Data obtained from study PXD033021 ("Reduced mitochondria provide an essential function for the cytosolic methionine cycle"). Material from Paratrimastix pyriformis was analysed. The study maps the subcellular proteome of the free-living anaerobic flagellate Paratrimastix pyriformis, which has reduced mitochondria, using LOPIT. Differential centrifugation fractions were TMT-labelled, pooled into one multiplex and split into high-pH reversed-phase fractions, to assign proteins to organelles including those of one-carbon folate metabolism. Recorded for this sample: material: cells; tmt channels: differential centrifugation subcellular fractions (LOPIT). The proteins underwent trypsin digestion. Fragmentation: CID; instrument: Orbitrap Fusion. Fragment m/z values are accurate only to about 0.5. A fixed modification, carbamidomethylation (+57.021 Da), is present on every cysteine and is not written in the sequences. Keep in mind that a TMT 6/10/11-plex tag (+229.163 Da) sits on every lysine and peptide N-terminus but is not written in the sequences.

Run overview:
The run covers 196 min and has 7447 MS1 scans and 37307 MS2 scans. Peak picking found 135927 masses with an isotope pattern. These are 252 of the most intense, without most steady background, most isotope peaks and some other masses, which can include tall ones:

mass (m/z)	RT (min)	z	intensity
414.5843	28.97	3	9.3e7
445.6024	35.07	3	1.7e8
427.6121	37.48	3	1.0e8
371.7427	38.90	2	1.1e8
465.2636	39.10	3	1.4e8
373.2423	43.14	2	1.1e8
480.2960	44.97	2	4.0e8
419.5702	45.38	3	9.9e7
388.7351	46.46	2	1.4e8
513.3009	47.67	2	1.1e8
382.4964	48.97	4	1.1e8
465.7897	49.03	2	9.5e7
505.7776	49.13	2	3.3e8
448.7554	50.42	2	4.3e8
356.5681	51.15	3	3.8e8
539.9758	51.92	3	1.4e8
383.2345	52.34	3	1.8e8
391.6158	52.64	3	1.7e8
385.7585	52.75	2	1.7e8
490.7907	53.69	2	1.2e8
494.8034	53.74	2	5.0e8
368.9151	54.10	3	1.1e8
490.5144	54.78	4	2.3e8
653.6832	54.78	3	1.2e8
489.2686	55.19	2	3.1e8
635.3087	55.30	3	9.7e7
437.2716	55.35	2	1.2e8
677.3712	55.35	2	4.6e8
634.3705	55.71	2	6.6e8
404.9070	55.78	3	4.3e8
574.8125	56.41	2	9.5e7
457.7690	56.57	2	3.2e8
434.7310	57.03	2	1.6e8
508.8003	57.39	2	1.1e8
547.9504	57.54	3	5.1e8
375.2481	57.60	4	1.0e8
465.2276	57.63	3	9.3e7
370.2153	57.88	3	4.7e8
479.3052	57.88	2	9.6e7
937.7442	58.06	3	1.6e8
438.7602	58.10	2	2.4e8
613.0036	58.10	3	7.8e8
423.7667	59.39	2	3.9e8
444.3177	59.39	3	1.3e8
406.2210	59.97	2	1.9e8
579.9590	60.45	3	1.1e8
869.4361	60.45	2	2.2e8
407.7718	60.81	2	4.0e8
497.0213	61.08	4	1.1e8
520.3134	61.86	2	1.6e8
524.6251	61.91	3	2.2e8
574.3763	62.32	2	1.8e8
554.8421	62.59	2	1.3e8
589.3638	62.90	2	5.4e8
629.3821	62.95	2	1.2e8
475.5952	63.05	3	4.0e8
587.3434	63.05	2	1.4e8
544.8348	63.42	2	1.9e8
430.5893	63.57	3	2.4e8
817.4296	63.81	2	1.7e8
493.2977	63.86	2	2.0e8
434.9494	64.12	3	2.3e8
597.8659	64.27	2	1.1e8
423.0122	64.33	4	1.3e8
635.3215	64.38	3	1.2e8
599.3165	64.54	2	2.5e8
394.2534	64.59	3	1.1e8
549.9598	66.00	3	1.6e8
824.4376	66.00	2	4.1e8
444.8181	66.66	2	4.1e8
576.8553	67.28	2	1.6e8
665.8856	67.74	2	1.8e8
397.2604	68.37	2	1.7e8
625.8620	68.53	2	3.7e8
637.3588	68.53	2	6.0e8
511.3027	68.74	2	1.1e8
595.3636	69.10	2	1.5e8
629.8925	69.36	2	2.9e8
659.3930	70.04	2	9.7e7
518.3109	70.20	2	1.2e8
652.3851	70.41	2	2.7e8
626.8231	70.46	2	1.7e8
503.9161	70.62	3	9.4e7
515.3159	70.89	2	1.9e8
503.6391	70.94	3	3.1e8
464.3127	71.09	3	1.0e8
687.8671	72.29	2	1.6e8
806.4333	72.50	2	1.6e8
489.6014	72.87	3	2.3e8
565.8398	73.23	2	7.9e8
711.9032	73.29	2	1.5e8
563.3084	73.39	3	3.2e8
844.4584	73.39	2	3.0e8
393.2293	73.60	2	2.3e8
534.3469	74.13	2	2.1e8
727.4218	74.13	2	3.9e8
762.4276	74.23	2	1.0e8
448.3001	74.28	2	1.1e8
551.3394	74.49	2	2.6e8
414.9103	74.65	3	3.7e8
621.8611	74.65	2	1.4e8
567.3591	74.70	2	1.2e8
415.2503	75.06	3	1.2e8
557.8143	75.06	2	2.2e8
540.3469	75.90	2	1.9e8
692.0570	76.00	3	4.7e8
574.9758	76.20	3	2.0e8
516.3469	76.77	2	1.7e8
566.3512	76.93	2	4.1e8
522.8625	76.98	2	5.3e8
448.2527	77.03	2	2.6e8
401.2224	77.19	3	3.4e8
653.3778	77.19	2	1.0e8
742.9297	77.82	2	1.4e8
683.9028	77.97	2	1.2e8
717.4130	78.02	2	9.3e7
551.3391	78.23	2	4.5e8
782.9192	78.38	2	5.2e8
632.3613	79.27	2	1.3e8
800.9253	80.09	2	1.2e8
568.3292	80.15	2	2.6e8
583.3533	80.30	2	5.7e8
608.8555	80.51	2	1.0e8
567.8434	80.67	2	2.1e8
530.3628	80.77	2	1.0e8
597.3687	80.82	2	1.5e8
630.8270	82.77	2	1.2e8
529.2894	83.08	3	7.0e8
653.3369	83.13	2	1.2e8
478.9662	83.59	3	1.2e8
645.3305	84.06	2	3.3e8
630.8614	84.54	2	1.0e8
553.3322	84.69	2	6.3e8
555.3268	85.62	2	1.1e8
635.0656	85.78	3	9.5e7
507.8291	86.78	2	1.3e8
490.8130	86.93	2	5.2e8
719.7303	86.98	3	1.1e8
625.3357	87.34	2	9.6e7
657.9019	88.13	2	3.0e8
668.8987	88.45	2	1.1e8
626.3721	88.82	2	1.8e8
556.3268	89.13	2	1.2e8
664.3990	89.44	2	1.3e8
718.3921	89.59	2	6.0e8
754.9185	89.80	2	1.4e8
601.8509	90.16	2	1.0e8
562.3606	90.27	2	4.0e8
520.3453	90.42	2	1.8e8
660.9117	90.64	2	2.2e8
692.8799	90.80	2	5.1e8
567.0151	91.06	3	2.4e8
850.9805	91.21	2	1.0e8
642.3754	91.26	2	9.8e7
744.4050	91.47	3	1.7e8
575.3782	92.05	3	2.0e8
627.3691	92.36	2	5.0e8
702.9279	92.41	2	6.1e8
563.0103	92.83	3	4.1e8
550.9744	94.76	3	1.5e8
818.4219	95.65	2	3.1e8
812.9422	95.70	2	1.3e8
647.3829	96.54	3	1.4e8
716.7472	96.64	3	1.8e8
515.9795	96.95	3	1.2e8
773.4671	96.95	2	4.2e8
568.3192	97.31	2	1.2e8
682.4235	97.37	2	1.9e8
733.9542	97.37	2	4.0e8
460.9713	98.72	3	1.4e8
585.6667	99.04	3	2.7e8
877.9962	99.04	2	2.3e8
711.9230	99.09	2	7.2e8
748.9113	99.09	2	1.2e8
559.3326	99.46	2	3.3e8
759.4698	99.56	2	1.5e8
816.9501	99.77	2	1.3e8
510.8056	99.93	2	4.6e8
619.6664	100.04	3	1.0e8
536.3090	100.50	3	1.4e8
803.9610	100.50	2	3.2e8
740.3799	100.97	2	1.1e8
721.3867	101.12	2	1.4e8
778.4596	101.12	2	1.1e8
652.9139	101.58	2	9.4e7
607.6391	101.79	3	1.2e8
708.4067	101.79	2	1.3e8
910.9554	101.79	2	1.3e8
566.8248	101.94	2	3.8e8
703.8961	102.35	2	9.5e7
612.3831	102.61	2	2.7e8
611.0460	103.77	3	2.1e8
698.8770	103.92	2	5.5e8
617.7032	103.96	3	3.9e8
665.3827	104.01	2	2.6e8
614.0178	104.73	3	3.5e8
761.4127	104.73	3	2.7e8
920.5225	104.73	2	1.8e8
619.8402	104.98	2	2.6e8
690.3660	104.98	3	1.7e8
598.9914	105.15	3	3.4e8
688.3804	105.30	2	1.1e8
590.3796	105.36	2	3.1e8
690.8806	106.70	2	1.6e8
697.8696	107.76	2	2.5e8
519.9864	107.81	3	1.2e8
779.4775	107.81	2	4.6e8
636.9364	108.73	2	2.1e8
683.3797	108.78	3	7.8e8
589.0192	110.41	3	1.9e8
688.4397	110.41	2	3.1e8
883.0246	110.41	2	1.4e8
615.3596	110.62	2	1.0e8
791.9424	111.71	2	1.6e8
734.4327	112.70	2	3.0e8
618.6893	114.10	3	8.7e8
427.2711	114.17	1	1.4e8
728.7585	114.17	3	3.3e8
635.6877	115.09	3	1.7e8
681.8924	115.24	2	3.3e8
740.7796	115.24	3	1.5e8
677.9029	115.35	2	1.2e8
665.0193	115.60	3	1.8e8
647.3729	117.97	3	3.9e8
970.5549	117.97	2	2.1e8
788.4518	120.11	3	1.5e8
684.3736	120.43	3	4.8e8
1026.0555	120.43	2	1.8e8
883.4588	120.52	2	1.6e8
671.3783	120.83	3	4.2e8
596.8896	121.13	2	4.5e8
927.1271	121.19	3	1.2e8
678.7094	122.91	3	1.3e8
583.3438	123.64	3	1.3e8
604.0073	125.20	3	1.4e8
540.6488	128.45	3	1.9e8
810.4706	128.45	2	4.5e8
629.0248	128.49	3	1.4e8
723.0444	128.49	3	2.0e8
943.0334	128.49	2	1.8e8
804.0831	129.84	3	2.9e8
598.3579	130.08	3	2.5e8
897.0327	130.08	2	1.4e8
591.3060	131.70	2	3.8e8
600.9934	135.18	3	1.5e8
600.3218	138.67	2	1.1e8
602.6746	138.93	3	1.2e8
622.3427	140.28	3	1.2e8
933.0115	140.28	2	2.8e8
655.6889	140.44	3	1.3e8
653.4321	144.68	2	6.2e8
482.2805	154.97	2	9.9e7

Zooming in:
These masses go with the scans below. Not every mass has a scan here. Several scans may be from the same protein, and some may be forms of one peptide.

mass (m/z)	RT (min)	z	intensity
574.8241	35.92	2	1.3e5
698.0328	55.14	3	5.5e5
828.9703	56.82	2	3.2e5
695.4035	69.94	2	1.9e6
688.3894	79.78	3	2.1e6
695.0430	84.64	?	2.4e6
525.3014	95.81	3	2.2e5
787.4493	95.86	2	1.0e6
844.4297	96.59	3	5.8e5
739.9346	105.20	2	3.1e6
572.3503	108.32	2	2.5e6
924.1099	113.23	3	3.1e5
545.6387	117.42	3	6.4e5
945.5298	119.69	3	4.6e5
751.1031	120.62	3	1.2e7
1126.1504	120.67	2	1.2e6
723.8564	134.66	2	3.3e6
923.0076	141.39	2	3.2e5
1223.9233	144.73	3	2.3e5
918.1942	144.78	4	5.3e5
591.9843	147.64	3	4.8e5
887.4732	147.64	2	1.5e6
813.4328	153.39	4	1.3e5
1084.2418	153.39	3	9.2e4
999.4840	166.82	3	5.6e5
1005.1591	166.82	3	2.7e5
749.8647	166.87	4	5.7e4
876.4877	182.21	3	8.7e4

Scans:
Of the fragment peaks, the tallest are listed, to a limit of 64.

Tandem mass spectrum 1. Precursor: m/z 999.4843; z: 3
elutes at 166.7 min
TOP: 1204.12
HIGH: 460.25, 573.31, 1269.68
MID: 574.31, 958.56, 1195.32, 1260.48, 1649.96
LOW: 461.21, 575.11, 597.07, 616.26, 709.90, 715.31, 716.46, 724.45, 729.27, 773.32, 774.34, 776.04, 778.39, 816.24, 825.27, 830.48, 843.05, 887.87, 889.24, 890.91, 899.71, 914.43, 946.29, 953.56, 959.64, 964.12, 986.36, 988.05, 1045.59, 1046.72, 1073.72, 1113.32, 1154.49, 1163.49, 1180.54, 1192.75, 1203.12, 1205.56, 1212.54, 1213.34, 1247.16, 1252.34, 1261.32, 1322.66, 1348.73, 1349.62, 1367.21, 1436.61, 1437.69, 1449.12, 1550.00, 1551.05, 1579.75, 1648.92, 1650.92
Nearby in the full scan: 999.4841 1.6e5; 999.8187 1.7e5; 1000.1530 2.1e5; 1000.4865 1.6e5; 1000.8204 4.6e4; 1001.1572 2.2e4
Peak identities:
y_4	460.25
y_5	573.31
y_12	1348.73
y_13(2+)	724.45
b_3	616.26
b_7	958.56
b_8	1045.59
b_9	1192.75
b_11	1436.61
b_13	1648.92
b_20(2+)	1212.54
b_15-H2O(2+)	953.56
b_4 or y_13-H2O(2+)	715.31
y_8 or b_5	830.48
b_21-H2O(2+) or b_21-NH3(2+)	1260.48
y_4 isotope	461.21
y_5 isotope	574.31
b_7 isotope	959.64
b_8 isotope	1046.72
y_12 isotope	1349.62
b_11 isotope	1437.69
Call: SWIVDGASFEDLVCDQN[Deamidated]GTVLPGMR (good); or SWIVDGASFEDLVCDQ[Deamidated]NGTVLPGMR (speculative)
The doubt is over which residue is modified.
Source protein: Elongation of fatty acids protein (PAPYR_3943, A0ABQ8UQA1)

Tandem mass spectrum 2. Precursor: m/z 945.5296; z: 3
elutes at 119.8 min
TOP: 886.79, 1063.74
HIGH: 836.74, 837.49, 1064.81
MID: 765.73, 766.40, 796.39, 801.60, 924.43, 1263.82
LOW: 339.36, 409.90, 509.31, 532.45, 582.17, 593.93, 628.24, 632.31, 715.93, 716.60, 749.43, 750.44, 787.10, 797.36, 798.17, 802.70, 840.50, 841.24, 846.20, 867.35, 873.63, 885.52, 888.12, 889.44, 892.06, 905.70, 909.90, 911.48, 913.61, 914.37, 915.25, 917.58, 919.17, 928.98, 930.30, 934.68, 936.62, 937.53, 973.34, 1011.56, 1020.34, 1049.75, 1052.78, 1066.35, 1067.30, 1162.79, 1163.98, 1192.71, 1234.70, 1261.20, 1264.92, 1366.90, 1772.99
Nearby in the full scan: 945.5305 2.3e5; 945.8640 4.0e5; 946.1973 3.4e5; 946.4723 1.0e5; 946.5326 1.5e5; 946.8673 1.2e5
Peak identities:
y_8	796.39
y_11	1063.74
y_11(2+)	532.45
y_12	1162.79
y_12(2+)	582.17
b_7	936.62
b_9	1192.71
b_10	1263.82
b_13(2+)	766.40
b_14(2+)	801.60
b_15(2+)	836.74
b_16(2+)	886.79
b_19(2+)	1020.34
y_8 isotope	797.36
b_7 isotope	937.53
y_11 isotope	1064.81
y_12 isotope	1163.98
b_10 isotope	1264.92
Call: AASQTTFQQAPAVAAVPVAPAPSGVLR (good)
Source protein: Metallophosphatase family protein (PAPYR_1845, A0ABQ8URE5)

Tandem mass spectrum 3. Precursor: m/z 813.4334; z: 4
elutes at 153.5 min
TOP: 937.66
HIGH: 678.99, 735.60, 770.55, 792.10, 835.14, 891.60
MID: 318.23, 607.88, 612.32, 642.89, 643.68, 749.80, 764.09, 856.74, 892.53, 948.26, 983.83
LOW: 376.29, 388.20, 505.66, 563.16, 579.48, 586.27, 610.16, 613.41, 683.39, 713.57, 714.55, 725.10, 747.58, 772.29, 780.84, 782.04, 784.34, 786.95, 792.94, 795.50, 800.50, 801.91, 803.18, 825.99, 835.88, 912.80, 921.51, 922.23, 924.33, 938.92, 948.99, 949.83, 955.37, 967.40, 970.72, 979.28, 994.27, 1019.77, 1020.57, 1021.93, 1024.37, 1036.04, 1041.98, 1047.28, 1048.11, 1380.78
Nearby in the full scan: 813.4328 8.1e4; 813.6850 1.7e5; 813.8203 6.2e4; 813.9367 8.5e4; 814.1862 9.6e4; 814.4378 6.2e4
Peak identities:
y_4	388.20
y_6	586.27
y_7	714.55
y_9	970.72
y_15(2+)	770.55
y_16(2+)	835.14
y_17(2+)	891.60
y_18(2+)	948.26
y_19(2+)	983.83
b_4	612.32
b_10(2+)	607.88
b_11(2+)	643.68
b_12(2+)	678.99
b_13(2+)	735.60
b_14(2+)	792.10
b_15(2+)	856.74
b_4 isotope	613.41
Call: DPVAPFTAEGAALLEPAMAAQQQQVVAAAR (good)
Source protein: RRM domain-containing protein (PAPYR_166, A0ABQ8V1I8)

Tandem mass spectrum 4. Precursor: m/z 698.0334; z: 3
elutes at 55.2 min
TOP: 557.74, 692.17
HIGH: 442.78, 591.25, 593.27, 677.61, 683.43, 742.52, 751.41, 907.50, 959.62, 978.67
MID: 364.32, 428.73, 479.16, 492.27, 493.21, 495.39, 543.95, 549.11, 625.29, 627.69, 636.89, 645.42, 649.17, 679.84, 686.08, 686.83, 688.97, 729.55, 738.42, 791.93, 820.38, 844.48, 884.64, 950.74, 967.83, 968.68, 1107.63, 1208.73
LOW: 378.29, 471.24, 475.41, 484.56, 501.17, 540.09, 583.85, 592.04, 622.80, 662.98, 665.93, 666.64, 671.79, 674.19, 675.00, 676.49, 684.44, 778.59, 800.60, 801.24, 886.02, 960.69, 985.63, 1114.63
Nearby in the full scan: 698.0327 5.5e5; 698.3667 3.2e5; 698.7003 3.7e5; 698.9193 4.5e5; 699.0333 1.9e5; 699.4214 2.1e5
Peak identities:
y_4	492.27
y_5	591.25
y_7	820.38
y_8	907.50
y_9	978.67
y_10	1107.63
y_11	1208.73
b_4(2+)	378.29
b_5	884.64
b_5(2+)	442.78
b_6	985.63
b_7	1114.63
b_7(2+)	557.74
b_8(2+)	593.27
b_9(2+)	636.89
b_11(2+)	751.41
b_12(2+)	801.24
b_13(2+)	844.48
b_15(2+)	959.62
b_3-NH3	625.29
b_4-NH3	738.42
b_11-H2O(2+)	742.52
b_14-H2O(2+)	886.02
b_15-H2O(2+)	950.74
Call: RQQLETEASQTVSTER (firm)
Source protein: Flagella associated protein (PAPYR_3879, A0ABQ8ULT4)

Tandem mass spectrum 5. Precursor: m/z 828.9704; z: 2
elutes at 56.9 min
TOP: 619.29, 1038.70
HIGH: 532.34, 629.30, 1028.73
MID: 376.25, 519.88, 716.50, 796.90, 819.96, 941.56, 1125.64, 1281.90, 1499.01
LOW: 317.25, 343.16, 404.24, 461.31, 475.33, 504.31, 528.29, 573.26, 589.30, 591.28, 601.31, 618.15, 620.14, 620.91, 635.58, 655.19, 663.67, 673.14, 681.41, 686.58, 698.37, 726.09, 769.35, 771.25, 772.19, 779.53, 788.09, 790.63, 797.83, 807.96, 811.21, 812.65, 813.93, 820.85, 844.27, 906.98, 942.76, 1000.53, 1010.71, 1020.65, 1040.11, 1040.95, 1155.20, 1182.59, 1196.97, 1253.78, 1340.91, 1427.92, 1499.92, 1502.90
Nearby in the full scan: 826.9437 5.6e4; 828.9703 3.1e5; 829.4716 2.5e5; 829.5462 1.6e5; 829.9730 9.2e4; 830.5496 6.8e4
Peak identities:
y_2	475.33
y_4	629.30
y_8	1038.70
y_8(2+)	519.88
y_12	1340.91
b_1	317.25
b_2	404.24
b_3	461.31
b_5	619.29
b_9	1028.73
b_11	1182.59
b_12	1281.90
y_8-H2O	1020.65
b_5-H2O	601.31
a_4	504.31
a_5	591.28
a_9	1000.53
y_1 or a_2	376.25
b_4 or y_3	532.34
y_5 or b_6	716.50
y_7 or b_8	941.56
b_10 or y_9	1125.64
parent-H2O(2+)	819.96
b_5 isotope	620.14
Call: SSGASPPQSPGVK (firm)
Source protein: ATP-binding cassette sub-family D member 3 (PAPYR_2517, A0ABQ8UTL4)

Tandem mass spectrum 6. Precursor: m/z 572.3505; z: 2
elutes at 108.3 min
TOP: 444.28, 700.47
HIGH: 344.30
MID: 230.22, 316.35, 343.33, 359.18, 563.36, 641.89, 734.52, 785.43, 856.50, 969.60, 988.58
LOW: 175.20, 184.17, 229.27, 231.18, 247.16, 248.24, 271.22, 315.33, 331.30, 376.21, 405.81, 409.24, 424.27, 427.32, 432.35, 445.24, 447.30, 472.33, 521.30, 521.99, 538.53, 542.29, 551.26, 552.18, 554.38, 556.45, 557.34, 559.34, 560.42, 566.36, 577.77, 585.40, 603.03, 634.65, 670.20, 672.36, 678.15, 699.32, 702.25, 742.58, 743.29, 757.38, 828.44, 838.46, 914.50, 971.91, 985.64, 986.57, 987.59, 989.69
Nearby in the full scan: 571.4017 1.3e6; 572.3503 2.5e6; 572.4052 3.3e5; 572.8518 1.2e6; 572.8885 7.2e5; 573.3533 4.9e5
Peak identities:
y_1	175.20
y_4	444.28
y_5	559.34
y_6	672.36
y_7	785.43
b_1	359.18
b_2	472.33
b_3	585.40
b_4	700.47
b_5	757.38
b_6	856.50
b_7	969.60
y_4-NH3	427.32
a_1	331.30
parent-H2O(2+)	563.36
y_4 isotope	445.24
Call: ELLDGVLR (firm)
Source protein: RRM domain-containing protein (PAPYR_166, A0ABQ8V1I8)

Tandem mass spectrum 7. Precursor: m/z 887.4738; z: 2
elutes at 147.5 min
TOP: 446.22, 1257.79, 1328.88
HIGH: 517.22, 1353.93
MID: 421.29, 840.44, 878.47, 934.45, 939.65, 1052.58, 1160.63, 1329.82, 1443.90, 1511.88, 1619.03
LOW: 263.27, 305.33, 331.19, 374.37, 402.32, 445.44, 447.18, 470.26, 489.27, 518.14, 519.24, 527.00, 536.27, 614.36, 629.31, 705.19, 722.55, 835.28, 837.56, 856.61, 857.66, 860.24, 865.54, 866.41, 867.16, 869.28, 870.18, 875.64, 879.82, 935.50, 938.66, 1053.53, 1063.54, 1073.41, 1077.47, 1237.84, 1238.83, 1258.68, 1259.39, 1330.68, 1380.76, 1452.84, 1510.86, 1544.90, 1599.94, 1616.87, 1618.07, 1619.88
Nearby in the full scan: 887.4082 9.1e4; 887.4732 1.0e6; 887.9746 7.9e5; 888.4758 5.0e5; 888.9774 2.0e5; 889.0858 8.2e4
Peak identities:
y_3	421.29
y_4	536.27
y_5	722.55
y_7	934.45
y_8	1063.54
y_9	1160.63
y_10	1257.79
y_11	1328.88
y_12	1443.90
b_1	331.19
b_2	446.22
b_3	517.22
b_4	614.36
b_6	840.44
b_7	939.65
b_8	1052.58
b_9	1238.83
b_10	1353.93
b_11	1452.84
b_12	1599.94
y_2-NH3	305.33
a_3	489.27
parent-H2O(2+)	878.47
b_2 isotope	447.18
b_3 isotope	518.14
y_7 isotope	935.50
b_8 isotope	1053.53
y_10 isotope	1258.68
y_11 isotope	1329.82
Call: TDAPPEVIWDVFR (firm)
Source protein: tRNA (guanine(26)-N(2))-dimethyltransferase (PAPYR_1774, A0ABQ8UWD1)

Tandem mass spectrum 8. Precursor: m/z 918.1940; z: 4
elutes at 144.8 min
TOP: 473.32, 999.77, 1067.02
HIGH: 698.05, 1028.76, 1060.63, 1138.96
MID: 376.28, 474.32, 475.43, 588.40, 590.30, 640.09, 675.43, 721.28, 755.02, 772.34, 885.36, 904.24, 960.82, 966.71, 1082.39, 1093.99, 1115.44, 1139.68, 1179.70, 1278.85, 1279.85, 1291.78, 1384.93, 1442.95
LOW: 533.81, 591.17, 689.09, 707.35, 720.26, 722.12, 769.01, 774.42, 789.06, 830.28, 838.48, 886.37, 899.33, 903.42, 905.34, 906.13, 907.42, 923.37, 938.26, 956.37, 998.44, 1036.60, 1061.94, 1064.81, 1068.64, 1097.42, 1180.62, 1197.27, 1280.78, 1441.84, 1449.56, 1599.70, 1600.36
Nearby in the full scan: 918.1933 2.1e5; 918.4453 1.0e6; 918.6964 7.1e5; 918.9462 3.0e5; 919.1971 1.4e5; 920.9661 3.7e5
Peak identities:
y_1	376.28
y_2	473.32
y_3	588.40
y_4	675.43
y_5	774.42
y_6	903.42
y_10(2+)	698.05
y_13(2+)	899.33
y_16(2+)	1064.81
y_17(2+)	1115.44
b_3	590.30
b_5	838.48
b_7(2+)	533.81
b_8	1179.70
b_9(2+)	640.09
b_10	1441.84
b_16(2+)	1082.39
b_17(2+)	1138.96
y_2 isotope	474.32
b_8 isotope	1180.62
Call: EACTFDLLVYTDESCEIPHAWEVSDPK (firm)
Source protein: Mitotic spindle checkpoint protein MAD2 (PAPYR_2663, A0ABQ8UNT7)

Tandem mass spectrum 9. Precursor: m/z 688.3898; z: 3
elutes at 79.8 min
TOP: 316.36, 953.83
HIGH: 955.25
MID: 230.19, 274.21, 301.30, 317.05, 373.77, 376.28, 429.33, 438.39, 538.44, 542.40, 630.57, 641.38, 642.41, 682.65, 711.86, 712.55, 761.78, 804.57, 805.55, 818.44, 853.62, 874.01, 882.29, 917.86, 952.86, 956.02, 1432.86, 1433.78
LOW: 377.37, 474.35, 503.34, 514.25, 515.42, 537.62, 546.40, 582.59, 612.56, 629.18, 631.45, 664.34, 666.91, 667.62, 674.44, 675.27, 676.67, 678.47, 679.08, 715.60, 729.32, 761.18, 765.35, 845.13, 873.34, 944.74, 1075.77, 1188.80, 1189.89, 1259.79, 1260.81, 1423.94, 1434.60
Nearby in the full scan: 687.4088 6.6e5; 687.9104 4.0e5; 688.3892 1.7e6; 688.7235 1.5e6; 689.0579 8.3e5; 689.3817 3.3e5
Peak identities:
y_1	376.28
y_3	631.45
y_3(2+)	316.36
y_4(2+)	373.77
y_5(2+)	438.39
y_7(2+)	546.40
y_9	1259.79
y_9(2+)	630.57
y_10(2+)	711.86
y_11(2+)	761.78
y_12(2+)	818.44
y_13(2+)	882.29
b_1	301.30
b_2	429.33
b_3	542.40
b_4	641.38
b_5	804.57
b_9	1188.80
b_11	1432.86
y_2-NH3	515.42
parent-H2O(3+)	682.65
y_1 isotope	377.37
b_4 isotope	642.41
b_5 isotope	805.55
b_9 isotope	1189.89
y_9 isotope	1260.81
b_11 isotope	1433.78
Call: AQLVYPASEEDVRK (firm)
Source protein: ATP-binding cassette sub-family D member 3 (PAPYR_2517, A0ABQ8UTL4)

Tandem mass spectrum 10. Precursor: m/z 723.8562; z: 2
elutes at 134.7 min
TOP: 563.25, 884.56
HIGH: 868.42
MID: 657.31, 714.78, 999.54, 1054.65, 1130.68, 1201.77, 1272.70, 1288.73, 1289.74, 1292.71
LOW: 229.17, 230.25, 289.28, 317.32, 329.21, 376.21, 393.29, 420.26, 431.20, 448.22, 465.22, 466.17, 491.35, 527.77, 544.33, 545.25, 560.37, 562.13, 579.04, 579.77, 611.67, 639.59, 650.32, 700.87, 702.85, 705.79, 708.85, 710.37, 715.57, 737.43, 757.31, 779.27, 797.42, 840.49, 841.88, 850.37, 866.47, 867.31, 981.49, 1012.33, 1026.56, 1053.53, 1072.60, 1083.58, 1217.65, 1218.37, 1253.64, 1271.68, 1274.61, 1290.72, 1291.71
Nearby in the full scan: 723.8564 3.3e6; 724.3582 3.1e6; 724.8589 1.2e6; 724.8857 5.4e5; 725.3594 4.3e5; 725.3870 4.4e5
Peak identities:
y_3	393.29
y_5	650.32
y_6	737.43
y_7	884.56
y_8	999.54
y_9	1130.68
b_1	317.32
b_2	448.22
b_3	563.25
b_4	710.37
b_5	797.42
b_6	868.42
b_7	1054.65
b_8	1201.77
b_9	1272.70
y_3-NH3	376.21
y_7-H2O	866.47
y_8-H2O	981.49
b_6-H2O	850.37
a_1	289.28
a_6	840.49
a_7	1026.56
parent-H2O(2+)	714.78
Call: SMDFSAWFAR (firm)
Source protein: Elongation of fatty acids protein (PAPYR_3943, A0ABQ8UQA1)

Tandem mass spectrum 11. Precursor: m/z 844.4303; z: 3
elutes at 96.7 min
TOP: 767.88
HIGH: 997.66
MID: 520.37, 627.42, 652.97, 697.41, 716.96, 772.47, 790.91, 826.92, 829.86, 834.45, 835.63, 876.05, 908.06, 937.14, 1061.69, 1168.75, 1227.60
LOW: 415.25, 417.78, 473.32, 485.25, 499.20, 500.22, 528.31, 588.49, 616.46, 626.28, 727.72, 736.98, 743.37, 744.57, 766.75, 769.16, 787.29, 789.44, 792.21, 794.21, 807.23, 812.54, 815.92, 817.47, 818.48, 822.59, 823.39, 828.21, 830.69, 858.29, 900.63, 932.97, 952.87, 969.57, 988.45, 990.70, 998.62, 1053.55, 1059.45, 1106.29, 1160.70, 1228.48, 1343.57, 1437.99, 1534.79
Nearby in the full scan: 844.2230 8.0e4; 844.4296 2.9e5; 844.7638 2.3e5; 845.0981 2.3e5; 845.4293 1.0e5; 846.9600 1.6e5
Peak identities:
y_9	988.45
y_10	1059.45
y_12	1227.60
y_15	1534.79
y_15(2+)	767.88
b_4	626.28
b_5	697.41
b_6	834.45
b_6(2+)	417.78
b_7	997.66
b_10(2+)	652.97
b_12(2+)	736.98
b_13(2+)	772.47
b_7 isotope	998.62
y_12 isotope	1228.48
Call: DLPAAHYPPLPAAPDQAAESDR (good)
Source protein: Bisphosphoglycerate-independent phosphoglycerate mutase (PAPYR_3313, A0ABQ8UQJ3)

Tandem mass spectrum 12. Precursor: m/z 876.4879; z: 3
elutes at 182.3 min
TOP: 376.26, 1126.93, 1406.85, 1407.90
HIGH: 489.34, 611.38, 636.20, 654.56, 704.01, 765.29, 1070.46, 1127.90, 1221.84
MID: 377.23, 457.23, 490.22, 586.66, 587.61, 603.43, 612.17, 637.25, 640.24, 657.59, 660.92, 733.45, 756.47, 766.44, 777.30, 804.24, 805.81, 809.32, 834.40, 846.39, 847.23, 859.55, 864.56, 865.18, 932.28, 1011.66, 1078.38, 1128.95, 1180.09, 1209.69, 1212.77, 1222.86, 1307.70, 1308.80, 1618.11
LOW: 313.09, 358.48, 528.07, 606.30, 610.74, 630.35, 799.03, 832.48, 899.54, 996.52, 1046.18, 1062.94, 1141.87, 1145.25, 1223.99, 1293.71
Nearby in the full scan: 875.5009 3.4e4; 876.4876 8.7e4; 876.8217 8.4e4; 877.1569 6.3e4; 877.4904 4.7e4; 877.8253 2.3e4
Peak identities: none made
Call: no confident match

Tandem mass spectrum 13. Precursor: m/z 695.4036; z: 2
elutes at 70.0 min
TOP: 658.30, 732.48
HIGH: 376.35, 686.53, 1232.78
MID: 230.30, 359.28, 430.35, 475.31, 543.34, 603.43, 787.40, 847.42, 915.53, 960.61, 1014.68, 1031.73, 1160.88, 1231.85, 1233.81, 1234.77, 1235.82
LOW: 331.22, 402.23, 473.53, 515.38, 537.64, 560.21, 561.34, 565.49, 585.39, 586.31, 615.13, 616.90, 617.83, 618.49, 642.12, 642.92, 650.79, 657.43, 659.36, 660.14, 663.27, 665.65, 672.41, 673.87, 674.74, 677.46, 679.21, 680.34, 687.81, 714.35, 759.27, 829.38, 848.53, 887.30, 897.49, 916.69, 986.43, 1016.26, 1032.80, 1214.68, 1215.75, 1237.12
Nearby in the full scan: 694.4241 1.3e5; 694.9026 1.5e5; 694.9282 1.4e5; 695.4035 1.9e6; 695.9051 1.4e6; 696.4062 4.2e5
Peak identities:
y_1	376.35
y_2	475.31
y_3	603.43
y_4	732.48
y_5	847.42
y_6	960.61
y_7	1031.73
b_1	359.28
b_2	430.35
b_3	543.34
b_4	658.30
b_5	787.40
b_6	915.53
y_3-H2O	585.39
b_6-H2O	897.49
a_1	331.22
a_2	402.23
a_3	515.38
b_7 or y_7-NH3	1014.68
parent-H2O(2+)	686.53
b_4 isotope	659.36
y_5 isotope	848.53
b_6 isotope	916.69
y_7 isotope	1032.80
Call: EALDEQVK (firm)
Source protein: Flagella associated protein (PAPYR_3879, A0ABQ8ULT4)

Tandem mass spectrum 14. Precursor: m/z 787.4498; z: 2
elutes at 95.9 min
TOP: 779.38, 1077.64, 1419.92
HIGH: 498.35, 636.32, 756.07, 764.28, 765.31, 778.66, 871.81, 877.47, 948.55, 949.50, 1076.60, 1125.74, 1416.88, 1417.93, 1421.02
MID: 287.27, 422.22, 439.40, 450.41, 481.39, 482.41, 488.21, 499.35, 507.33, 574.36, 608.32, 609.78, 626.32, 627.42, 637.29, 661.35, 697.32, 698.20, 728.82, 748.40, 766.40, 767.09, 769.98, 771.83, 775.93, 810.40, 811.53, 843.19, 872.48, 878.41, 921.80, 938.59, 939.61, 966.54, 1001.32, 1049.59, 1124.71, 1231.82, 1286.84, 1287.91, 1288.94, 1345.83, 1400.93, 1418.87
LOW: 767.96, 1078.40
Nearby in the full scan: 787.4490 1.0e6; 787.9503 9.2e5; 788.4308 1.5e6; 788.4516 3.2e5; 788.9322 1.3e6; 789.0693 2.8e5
Peak identities:
y_4	498.35
y_5	626.32
y_6	697.32
y_7	810.40
y_8	938.59
y_10	1124.71
b_1	287.27
b_2	450.41
b_3	507.33
b_4	636.32
b_5	764.28
b_6	877.47
b_7	948.55
b_8	1076.60
b_10	1286.84
y_4-NH3	481.39
y_9-H2O	1049.59
a_2	422.22
a_4 or y_5-H2O	608.32
parent-H2O(2+)	778.66
b_6 isotope	878.41
Call: GYGEQLAQPILR (firm)
Source protein: Proteasome subunit beta (PAPYR_6071, A0ABQ8UJX6)

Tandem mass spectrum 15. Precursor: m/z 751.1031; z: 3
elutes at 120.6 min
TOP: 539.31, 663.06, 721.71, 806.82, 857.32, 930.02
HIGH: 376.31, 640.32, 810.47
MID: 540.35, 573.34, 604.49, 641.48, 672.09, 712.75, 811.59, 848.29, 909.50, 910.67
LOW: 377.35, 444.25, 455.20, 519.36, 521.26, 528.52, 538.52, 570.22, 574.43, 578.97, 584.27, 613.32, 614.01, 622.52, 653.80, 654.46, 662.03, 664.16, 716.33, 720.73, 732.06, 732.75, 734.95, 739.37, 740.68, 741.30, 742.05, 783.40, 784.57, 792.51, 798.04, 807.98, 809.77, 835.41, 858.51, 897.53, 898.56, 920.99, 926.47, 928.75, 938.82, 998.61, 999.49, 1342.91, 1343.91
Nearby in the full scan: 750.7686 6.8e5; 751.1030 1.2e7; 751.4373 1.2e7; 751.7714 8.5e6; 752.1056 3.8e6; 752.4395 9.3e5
Peak identities:
y_1	376.31
y_2	539.31
y_3	640.32
y_5	810.47
y_6	909.50
b_2	444.25
b_3	573.34
b_5	783.40
b_6	897.53
b_7	998.61
b_9(2+)	578.97
b_10(2+)	622.52
b_11(2+)	672.09
b_12(2+)	721.71
b_14(2+)	806.82
b_15(2+)	857.32
y_2-H2O	521.26
y_5-H2O	792.51
b_8-H2O(2+)	519.36
b_10-H2O(2+)	613.32
b_11-H2O(2+)	663.06
y_2 isotope	540.35
b_3 isotope	574.43
y_3 isotope	641.48
b_5 isotope	784.57
y_5 isotope	811.59
b_6 isotope	898.56
b_7 isotope	999.49
Call: TLEPINTGTSVVGITYK (firm)
Source protein: Proteasome subunit beta (PAPYR_6071, A0ABQ8UJX6)

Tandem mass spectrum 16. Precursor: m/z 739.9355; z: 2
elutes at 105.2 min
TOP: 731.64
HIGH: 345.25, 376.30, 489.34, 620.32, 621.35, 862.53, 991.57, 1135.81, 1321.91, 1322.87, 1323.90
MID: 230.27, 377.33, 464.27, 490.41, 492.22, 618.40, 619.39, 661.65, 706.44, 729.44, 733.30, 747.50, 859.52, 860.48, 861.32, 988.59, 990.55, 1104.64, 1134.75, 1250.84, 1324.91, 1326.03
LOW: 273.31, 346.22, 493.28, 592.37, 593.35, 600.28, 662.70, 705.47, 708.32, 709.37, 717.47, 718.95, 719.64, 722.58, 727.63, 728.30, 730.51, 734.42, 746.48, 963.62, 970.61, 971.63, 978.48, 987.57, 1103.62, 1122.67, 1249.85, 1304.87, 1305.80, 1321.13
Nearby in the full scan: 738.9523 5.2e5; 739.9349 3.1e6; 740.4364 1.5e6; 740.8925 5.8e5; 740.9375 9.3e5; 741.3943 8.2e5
Peak identities:
y_1	376.30
y_2	489.34
y_3	618.40
y_4	746.48
y_5	859.52
y_6	987.57
y_7	1134.75
b_1	345.25
b_2	492.22
b_3	620.32
b_4	733.30
b_6	990.55
b_7	1103.62
y_4-H2O	728.30
y_4-NH3	729.44
y_6-NH3	970.61
a_2	464.27
a_3	592.37
y_1 isotope	377.33
y_4-NH3 isotope	730.51
b_4 isotope	734.42
Call: DFQLQELK (firm)
Source protein: Flagella associated protein (PAPYR_3879, A0ABQ8ULT4)

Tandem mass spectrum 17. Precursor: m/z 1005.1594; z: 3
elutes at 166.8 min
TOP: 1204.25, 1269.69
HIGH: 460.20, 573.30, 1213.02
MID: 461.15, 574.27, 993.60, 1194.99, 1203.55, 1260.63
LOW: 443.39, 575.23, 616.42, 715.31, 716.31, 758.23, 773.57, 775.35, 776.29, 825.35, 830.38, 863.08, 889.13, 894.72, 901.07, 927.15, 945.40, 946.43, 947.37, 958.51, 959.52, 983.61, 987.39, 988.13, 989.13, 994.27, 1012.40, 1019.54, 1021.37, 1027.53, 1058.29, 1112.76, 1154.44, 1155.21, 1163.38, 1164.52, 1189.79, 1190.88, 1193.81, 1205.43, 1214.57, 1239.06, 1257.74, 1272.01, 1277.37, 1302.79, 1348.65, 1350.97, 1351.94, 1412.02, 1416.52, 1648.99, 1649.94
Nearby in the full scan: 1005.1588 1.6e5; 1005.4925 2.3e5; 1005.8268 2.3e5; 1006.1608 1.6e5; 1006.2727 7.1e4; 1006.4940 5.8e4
Peak identities:
y_11	1203.55
b_3	616.42
b_4	715.31
b_5	830.38
b_7	958.51
b_12(2+)	775.35
b_13	1648.99
b_13(2+)	825.35
b_13 isotope	1649.94
Call: SWIVDGASFEDLVCDQNGTVLPGM[Oxidation]R selected as M+2 (tentative)
Source protein: Elongation of fatty acids protein (PAPYR_3943, A0ABQ8UQA1), if the peptide is right

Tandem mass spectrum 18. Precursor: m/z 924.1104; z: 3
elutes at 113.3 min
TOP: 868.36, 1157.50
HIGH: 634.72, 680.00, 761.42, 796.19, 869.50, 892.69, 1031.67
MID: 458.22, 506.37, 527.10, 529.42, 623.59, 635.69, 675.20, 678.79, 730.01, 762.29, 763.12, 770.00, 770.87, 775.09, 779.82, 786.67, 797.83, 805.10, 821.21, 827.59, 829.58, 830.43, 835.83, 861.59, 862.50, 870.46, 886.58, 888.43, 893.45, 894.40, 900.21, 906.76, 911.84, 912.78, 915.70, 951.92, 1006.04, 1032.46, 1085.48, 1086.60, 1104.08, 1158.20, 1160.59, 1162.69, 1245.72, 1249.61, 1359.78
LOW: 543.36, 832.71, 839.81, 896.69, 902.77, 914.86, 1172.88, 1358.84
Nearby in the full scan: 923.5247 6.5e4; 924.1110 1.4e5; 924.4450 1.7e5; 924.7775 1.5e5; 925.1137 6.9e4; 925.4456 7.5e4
Peak identities:
y_4	458.22
y_8	868.36
y_9	1031.67
y_10	1162.69
y_11	1249.61
y_15(2+)	900.21
b_8	1085.48
b_9	1245.72
b_10	1358.84
b_10(2+)	680.00
b_11(2+)	761.42
b_12(2+)	805.10
b_14(2+)	951.92
b_18(2+)	1157.50
b_12-H2O(2+)	796.19
b_13-H2O(2+)	861.59
y_5 or a_3	529.42
y_8 isotope	869.50
b_10 isotope	1359.78
Call: VNNAQDTICIYSMYPQNAPADR (good)
Source protein: YbjN domain-containing protein (PAPYR_1983, A0ABQ8UUJ3)

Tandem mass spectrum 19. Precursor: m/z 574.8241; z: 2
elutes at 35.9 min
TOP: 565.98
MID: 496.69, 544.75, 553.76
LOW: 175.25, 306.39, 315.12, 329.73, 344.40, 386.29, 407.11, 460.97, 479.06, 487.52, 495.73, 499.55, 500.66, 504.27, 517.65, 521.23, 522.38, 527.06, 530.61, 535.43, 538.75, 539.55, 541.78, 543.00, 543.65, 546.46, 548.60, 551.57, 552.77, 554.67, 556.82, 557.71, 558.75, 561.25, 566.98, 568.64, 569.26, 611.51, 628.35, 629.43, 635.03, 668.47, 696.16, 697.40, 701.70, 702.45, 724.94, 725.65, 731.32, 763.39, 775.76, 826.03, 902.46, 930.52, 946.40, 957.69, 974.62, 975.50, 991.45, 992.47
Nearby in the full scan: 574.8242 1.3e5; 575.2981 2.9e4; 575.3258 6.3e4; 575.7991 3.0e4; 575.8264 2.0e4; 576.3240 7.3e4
Peak identities:
y_4	521.23
y_6	763.39
b_1	386.29
b_2	499.55
b_3	628.35
b_6	974.62
parent-H2O(2+)	565.98
b_3 isotope	629.43
b_6 isotope	975.50
Call: RLENTMR (fair)
Source protein: Flagella associated protein (PAPYR_3879, A0ABQ8ULT4), if the peptide is right

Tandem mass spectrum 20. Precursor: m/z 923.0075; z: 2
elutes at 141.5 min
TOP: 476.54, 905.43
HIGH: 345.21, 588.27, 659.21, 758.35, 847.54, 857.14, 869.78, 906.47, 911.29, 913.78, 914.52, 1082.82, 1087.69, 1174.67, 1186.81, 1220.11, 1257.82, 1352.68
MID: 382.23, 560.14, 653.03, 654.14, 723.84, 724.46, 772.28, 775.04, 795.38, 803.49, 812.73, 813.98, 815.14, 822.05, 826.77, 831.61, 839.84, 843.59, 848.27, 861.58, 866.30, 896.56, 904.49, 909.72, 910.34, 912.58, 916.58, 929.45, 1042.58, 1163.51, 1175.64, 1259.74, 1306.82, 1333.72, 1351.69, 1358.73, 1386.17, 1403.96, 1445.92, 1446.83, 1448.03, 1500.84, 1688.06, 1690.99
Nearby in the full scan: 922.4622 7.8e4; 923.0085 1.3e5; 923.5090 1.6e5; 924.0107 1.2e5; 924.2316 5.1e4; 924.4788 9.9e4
Peak identities: none made
Call: no reliable match

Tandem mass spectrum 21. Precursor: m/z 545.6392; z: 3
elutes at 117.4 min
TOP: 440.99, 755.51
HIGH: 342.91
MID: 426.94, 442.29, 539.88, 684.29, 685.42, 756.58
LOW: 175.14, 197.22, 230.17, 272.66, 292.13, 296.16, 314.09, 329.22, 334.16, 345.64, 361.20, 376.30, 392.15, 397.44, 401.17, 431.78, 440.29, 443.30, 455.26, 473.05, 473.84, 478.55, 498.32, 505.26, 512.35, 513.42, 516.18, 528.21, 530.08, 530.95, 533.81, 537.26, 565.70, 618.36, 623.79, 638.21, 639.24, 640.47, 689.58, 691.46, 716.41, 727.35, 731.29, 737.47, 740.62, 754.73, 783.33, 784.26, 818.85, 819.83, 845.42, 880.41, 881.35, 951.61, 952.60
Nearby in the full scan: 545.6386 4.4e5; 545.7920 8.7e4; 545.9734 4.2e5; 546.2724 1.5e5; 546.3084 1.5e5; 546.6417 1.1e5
Peak identities:
y_1	175.14
y_2	361.20
y_4	684.29
y_4(2+)	342.91
y_5	783.33
y_5(2+)	392.15
y_6	880.41
y_6(2+)	440.99
y_7(2+)	498.32
b_1	329.22
b_2	442.29
b_4	640.47
b_5	755.51
b_6(2+)	426.94
b_7	951.61
b_5-H2O	737.47
b_2 isotope	443.30
y_4 isotope	685.42
b_5 isotope	756.58
y_5 isotope	784.26
y_6 isotope	881.35
b_7 isotope	952.60
Call: VLPTDPVHWWR (firm)
Source protein: Metallophosphatase family protein (PAPYR_1845, A0ABQ8URE5)

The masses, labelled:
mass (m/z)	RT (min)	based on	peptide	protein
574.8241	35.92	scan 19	RLENTMR (uncertain)	Flagella associated protein (A0ABQ8ULT4), if the peptide is right
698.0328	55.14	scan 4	RQQLETEASQTVSTER	Flagella associated protein (A0ABQ8ULT4)
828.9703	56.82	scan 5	SSGASPPQSPGVK	ATP-binding cassette sub-family D member 3 (A0ABQ8UTL4)
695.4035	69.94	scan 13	EALDEQVK	Flagella associated protein (A0ABQ8ULT4)
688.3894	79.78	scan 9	AQLVYPASEEDVRK	ATP-binding cassette sub-family D member 3 (A0ABQ8UTL4)
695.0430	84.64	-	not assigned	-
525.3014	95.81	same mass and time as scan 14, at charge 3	GYGEQLAQPILR	Proteasome subunit beta (A0ABQ8UJX6)
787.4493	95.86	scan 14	GYGEQLAQPILR	Proteasome subunit beta (A0ABQ8UJX6)
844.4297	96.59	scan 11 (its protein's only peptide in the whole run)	DLPAAHYPPLPAAPDQAAESDR	Bisphosphoglycerate-independent phosphoglycerate mutase (A0ABQ8UQJ3) (rests on one peptide)
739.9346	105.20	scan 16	DFQLQELK	Flagella associated protein (A0ABQ8ULT4)
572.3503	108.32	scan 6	ELLDGVLR	RRM domain-containing protein (A0ABQ8V1I8)
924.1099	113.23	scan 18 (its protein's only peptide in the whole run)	VNNAQDTICIYSMYPQNAPADR	YbjN domain-containing protein (A0ABQ8UUJ3) (rests on one peptide)
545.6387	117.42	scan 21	VLPTDPVHWWR	Metallophosphatase family protein (A0ABQ8URE5)
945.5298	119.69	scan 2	AASQTTFQQAPAVAAVPVAPAPSGVLR	Metallophosphatase family protein (A0ABQ8URE5)
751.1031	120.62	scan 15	TLEPINTGTSVVGITYK	Proteasome subunit beta (A0ABQ8UJX6)
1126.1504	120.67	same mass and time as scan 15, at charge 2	TLEPINTGTSVVGITYK	Proteasome subunit beta (A0ABQ8UJX6)
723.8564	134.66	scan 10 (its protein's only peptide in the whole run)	SMDFSAWFAR	Elongation of fatty acids protein (A0ABQ8UQA1) (rests on one peptide)
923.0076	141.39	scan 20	not assigned	-
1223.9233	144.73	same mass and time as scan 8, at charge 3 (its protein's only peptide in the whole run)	EACTFDLLVYTDESCEIPHAWEVSDPK	Mitotic spindle checkpoint protein MAD2 (A0ABQ8UNT7) (rests on one peptide)
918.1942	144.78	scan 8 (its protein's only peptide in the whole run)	EACTFDLLVYTDESCEIPHAWEVSDPK	Mitotic spindle checkpoint protein MAD2 (A0ABQ8UNT7) (rests on one peptide)
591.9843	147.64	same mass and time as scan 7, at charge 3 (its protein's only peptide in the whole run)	TDAPPEVIWDVFR	tRNA (guanine(26)-N(2))-dimethyltransferase (A0ABQ8UWD1) (rests on one peptide)
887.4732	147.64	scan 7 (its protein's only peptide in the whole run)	TDAPPEVIWDVFR	tRNA (guanine(26)-N(2))-dimethyltransferase (A0ABQ8UWD1) (rests on one peptide)
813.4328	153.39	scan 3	DPVAPFTAEGAALLEPAMAAQQQQVVAAAR	RRM domain-containing protein (A0ABQ8V1I8)
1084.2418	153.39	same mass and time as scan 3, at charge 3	DPVAPFTAEGAALLEPAMAAQQQQVVAAAR	RRM domain-containing protein (A0ABQ8V1I8)
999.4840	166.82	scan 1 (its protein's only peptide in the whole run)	SWIVDGASFEDLVCDQN[Deamidated]GTVLPGMR (site uncertain)	Elongation of fatty acids protein (A0ABQ8UQA1) (rests on one peptide)
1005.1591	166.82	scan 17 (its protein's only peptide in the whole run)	SWIVDGASFEDLVCDQNGTVLPGM[Oxidation]R selected as M+2 (only a guess)	Elongation of fatty acids protein (A0ABQ8UQA1), if the peptide is right (rests on one peptide)
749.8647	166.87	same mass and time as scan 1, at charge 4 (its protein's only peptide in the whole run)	SWIVDGASFEDLVCDQN[Deamidated]GTVLPGMR (site uncertain)	Elongation of fatty acids protein (A0ABQ8UQA1) (rests on one peptide)
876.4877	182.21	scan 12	not assigned	-

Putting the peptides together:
- Scans 1 and 10: 2 peptides of Elongation of fatty acids protein (PAPYR_3943, A0ABQ8UQA1). These scans cover residues 15-24 and 91-115 of its 283 residues. Scan 17 may belong here too.
- Scans 2 and 21: 2 peptides of Metallophosphatase family protein (PAPYR_1845, A0ABQ8URE5). These scans cover residues 84-110 and 466-476 of its 562 residues.
- Scans 3 and 6: 2 peptides of RRM domain-containing protein (PAPYR_166, A0ABQ8V1I8). These scans cover residues 313-342 and 617-624 of its 1130 residues.
- Scans 4, 13 and 16: 3 peptides of Flagella associated protein (PAPYR_3879, A0ABQ8ULT4). These scans cover residues 433-448, 806-813 and 930-937 of its 973 residues. Scan 19 may belong here too.
- Scans 5 and 9: 2 peptides of ATP-binding cassette sub-family D member 3 (PAPYR_2517, A0ABQ8UTL4). These scans cover residues 24-36 and 550-563 of its 1030 residues.
- Scans 14 and 15: 2 peptides of Proteasome subunit beta (PAPYR_6071, A0ABQ8UJX6). These scans cover residues 8-24 and 146-157 of its 224 residues.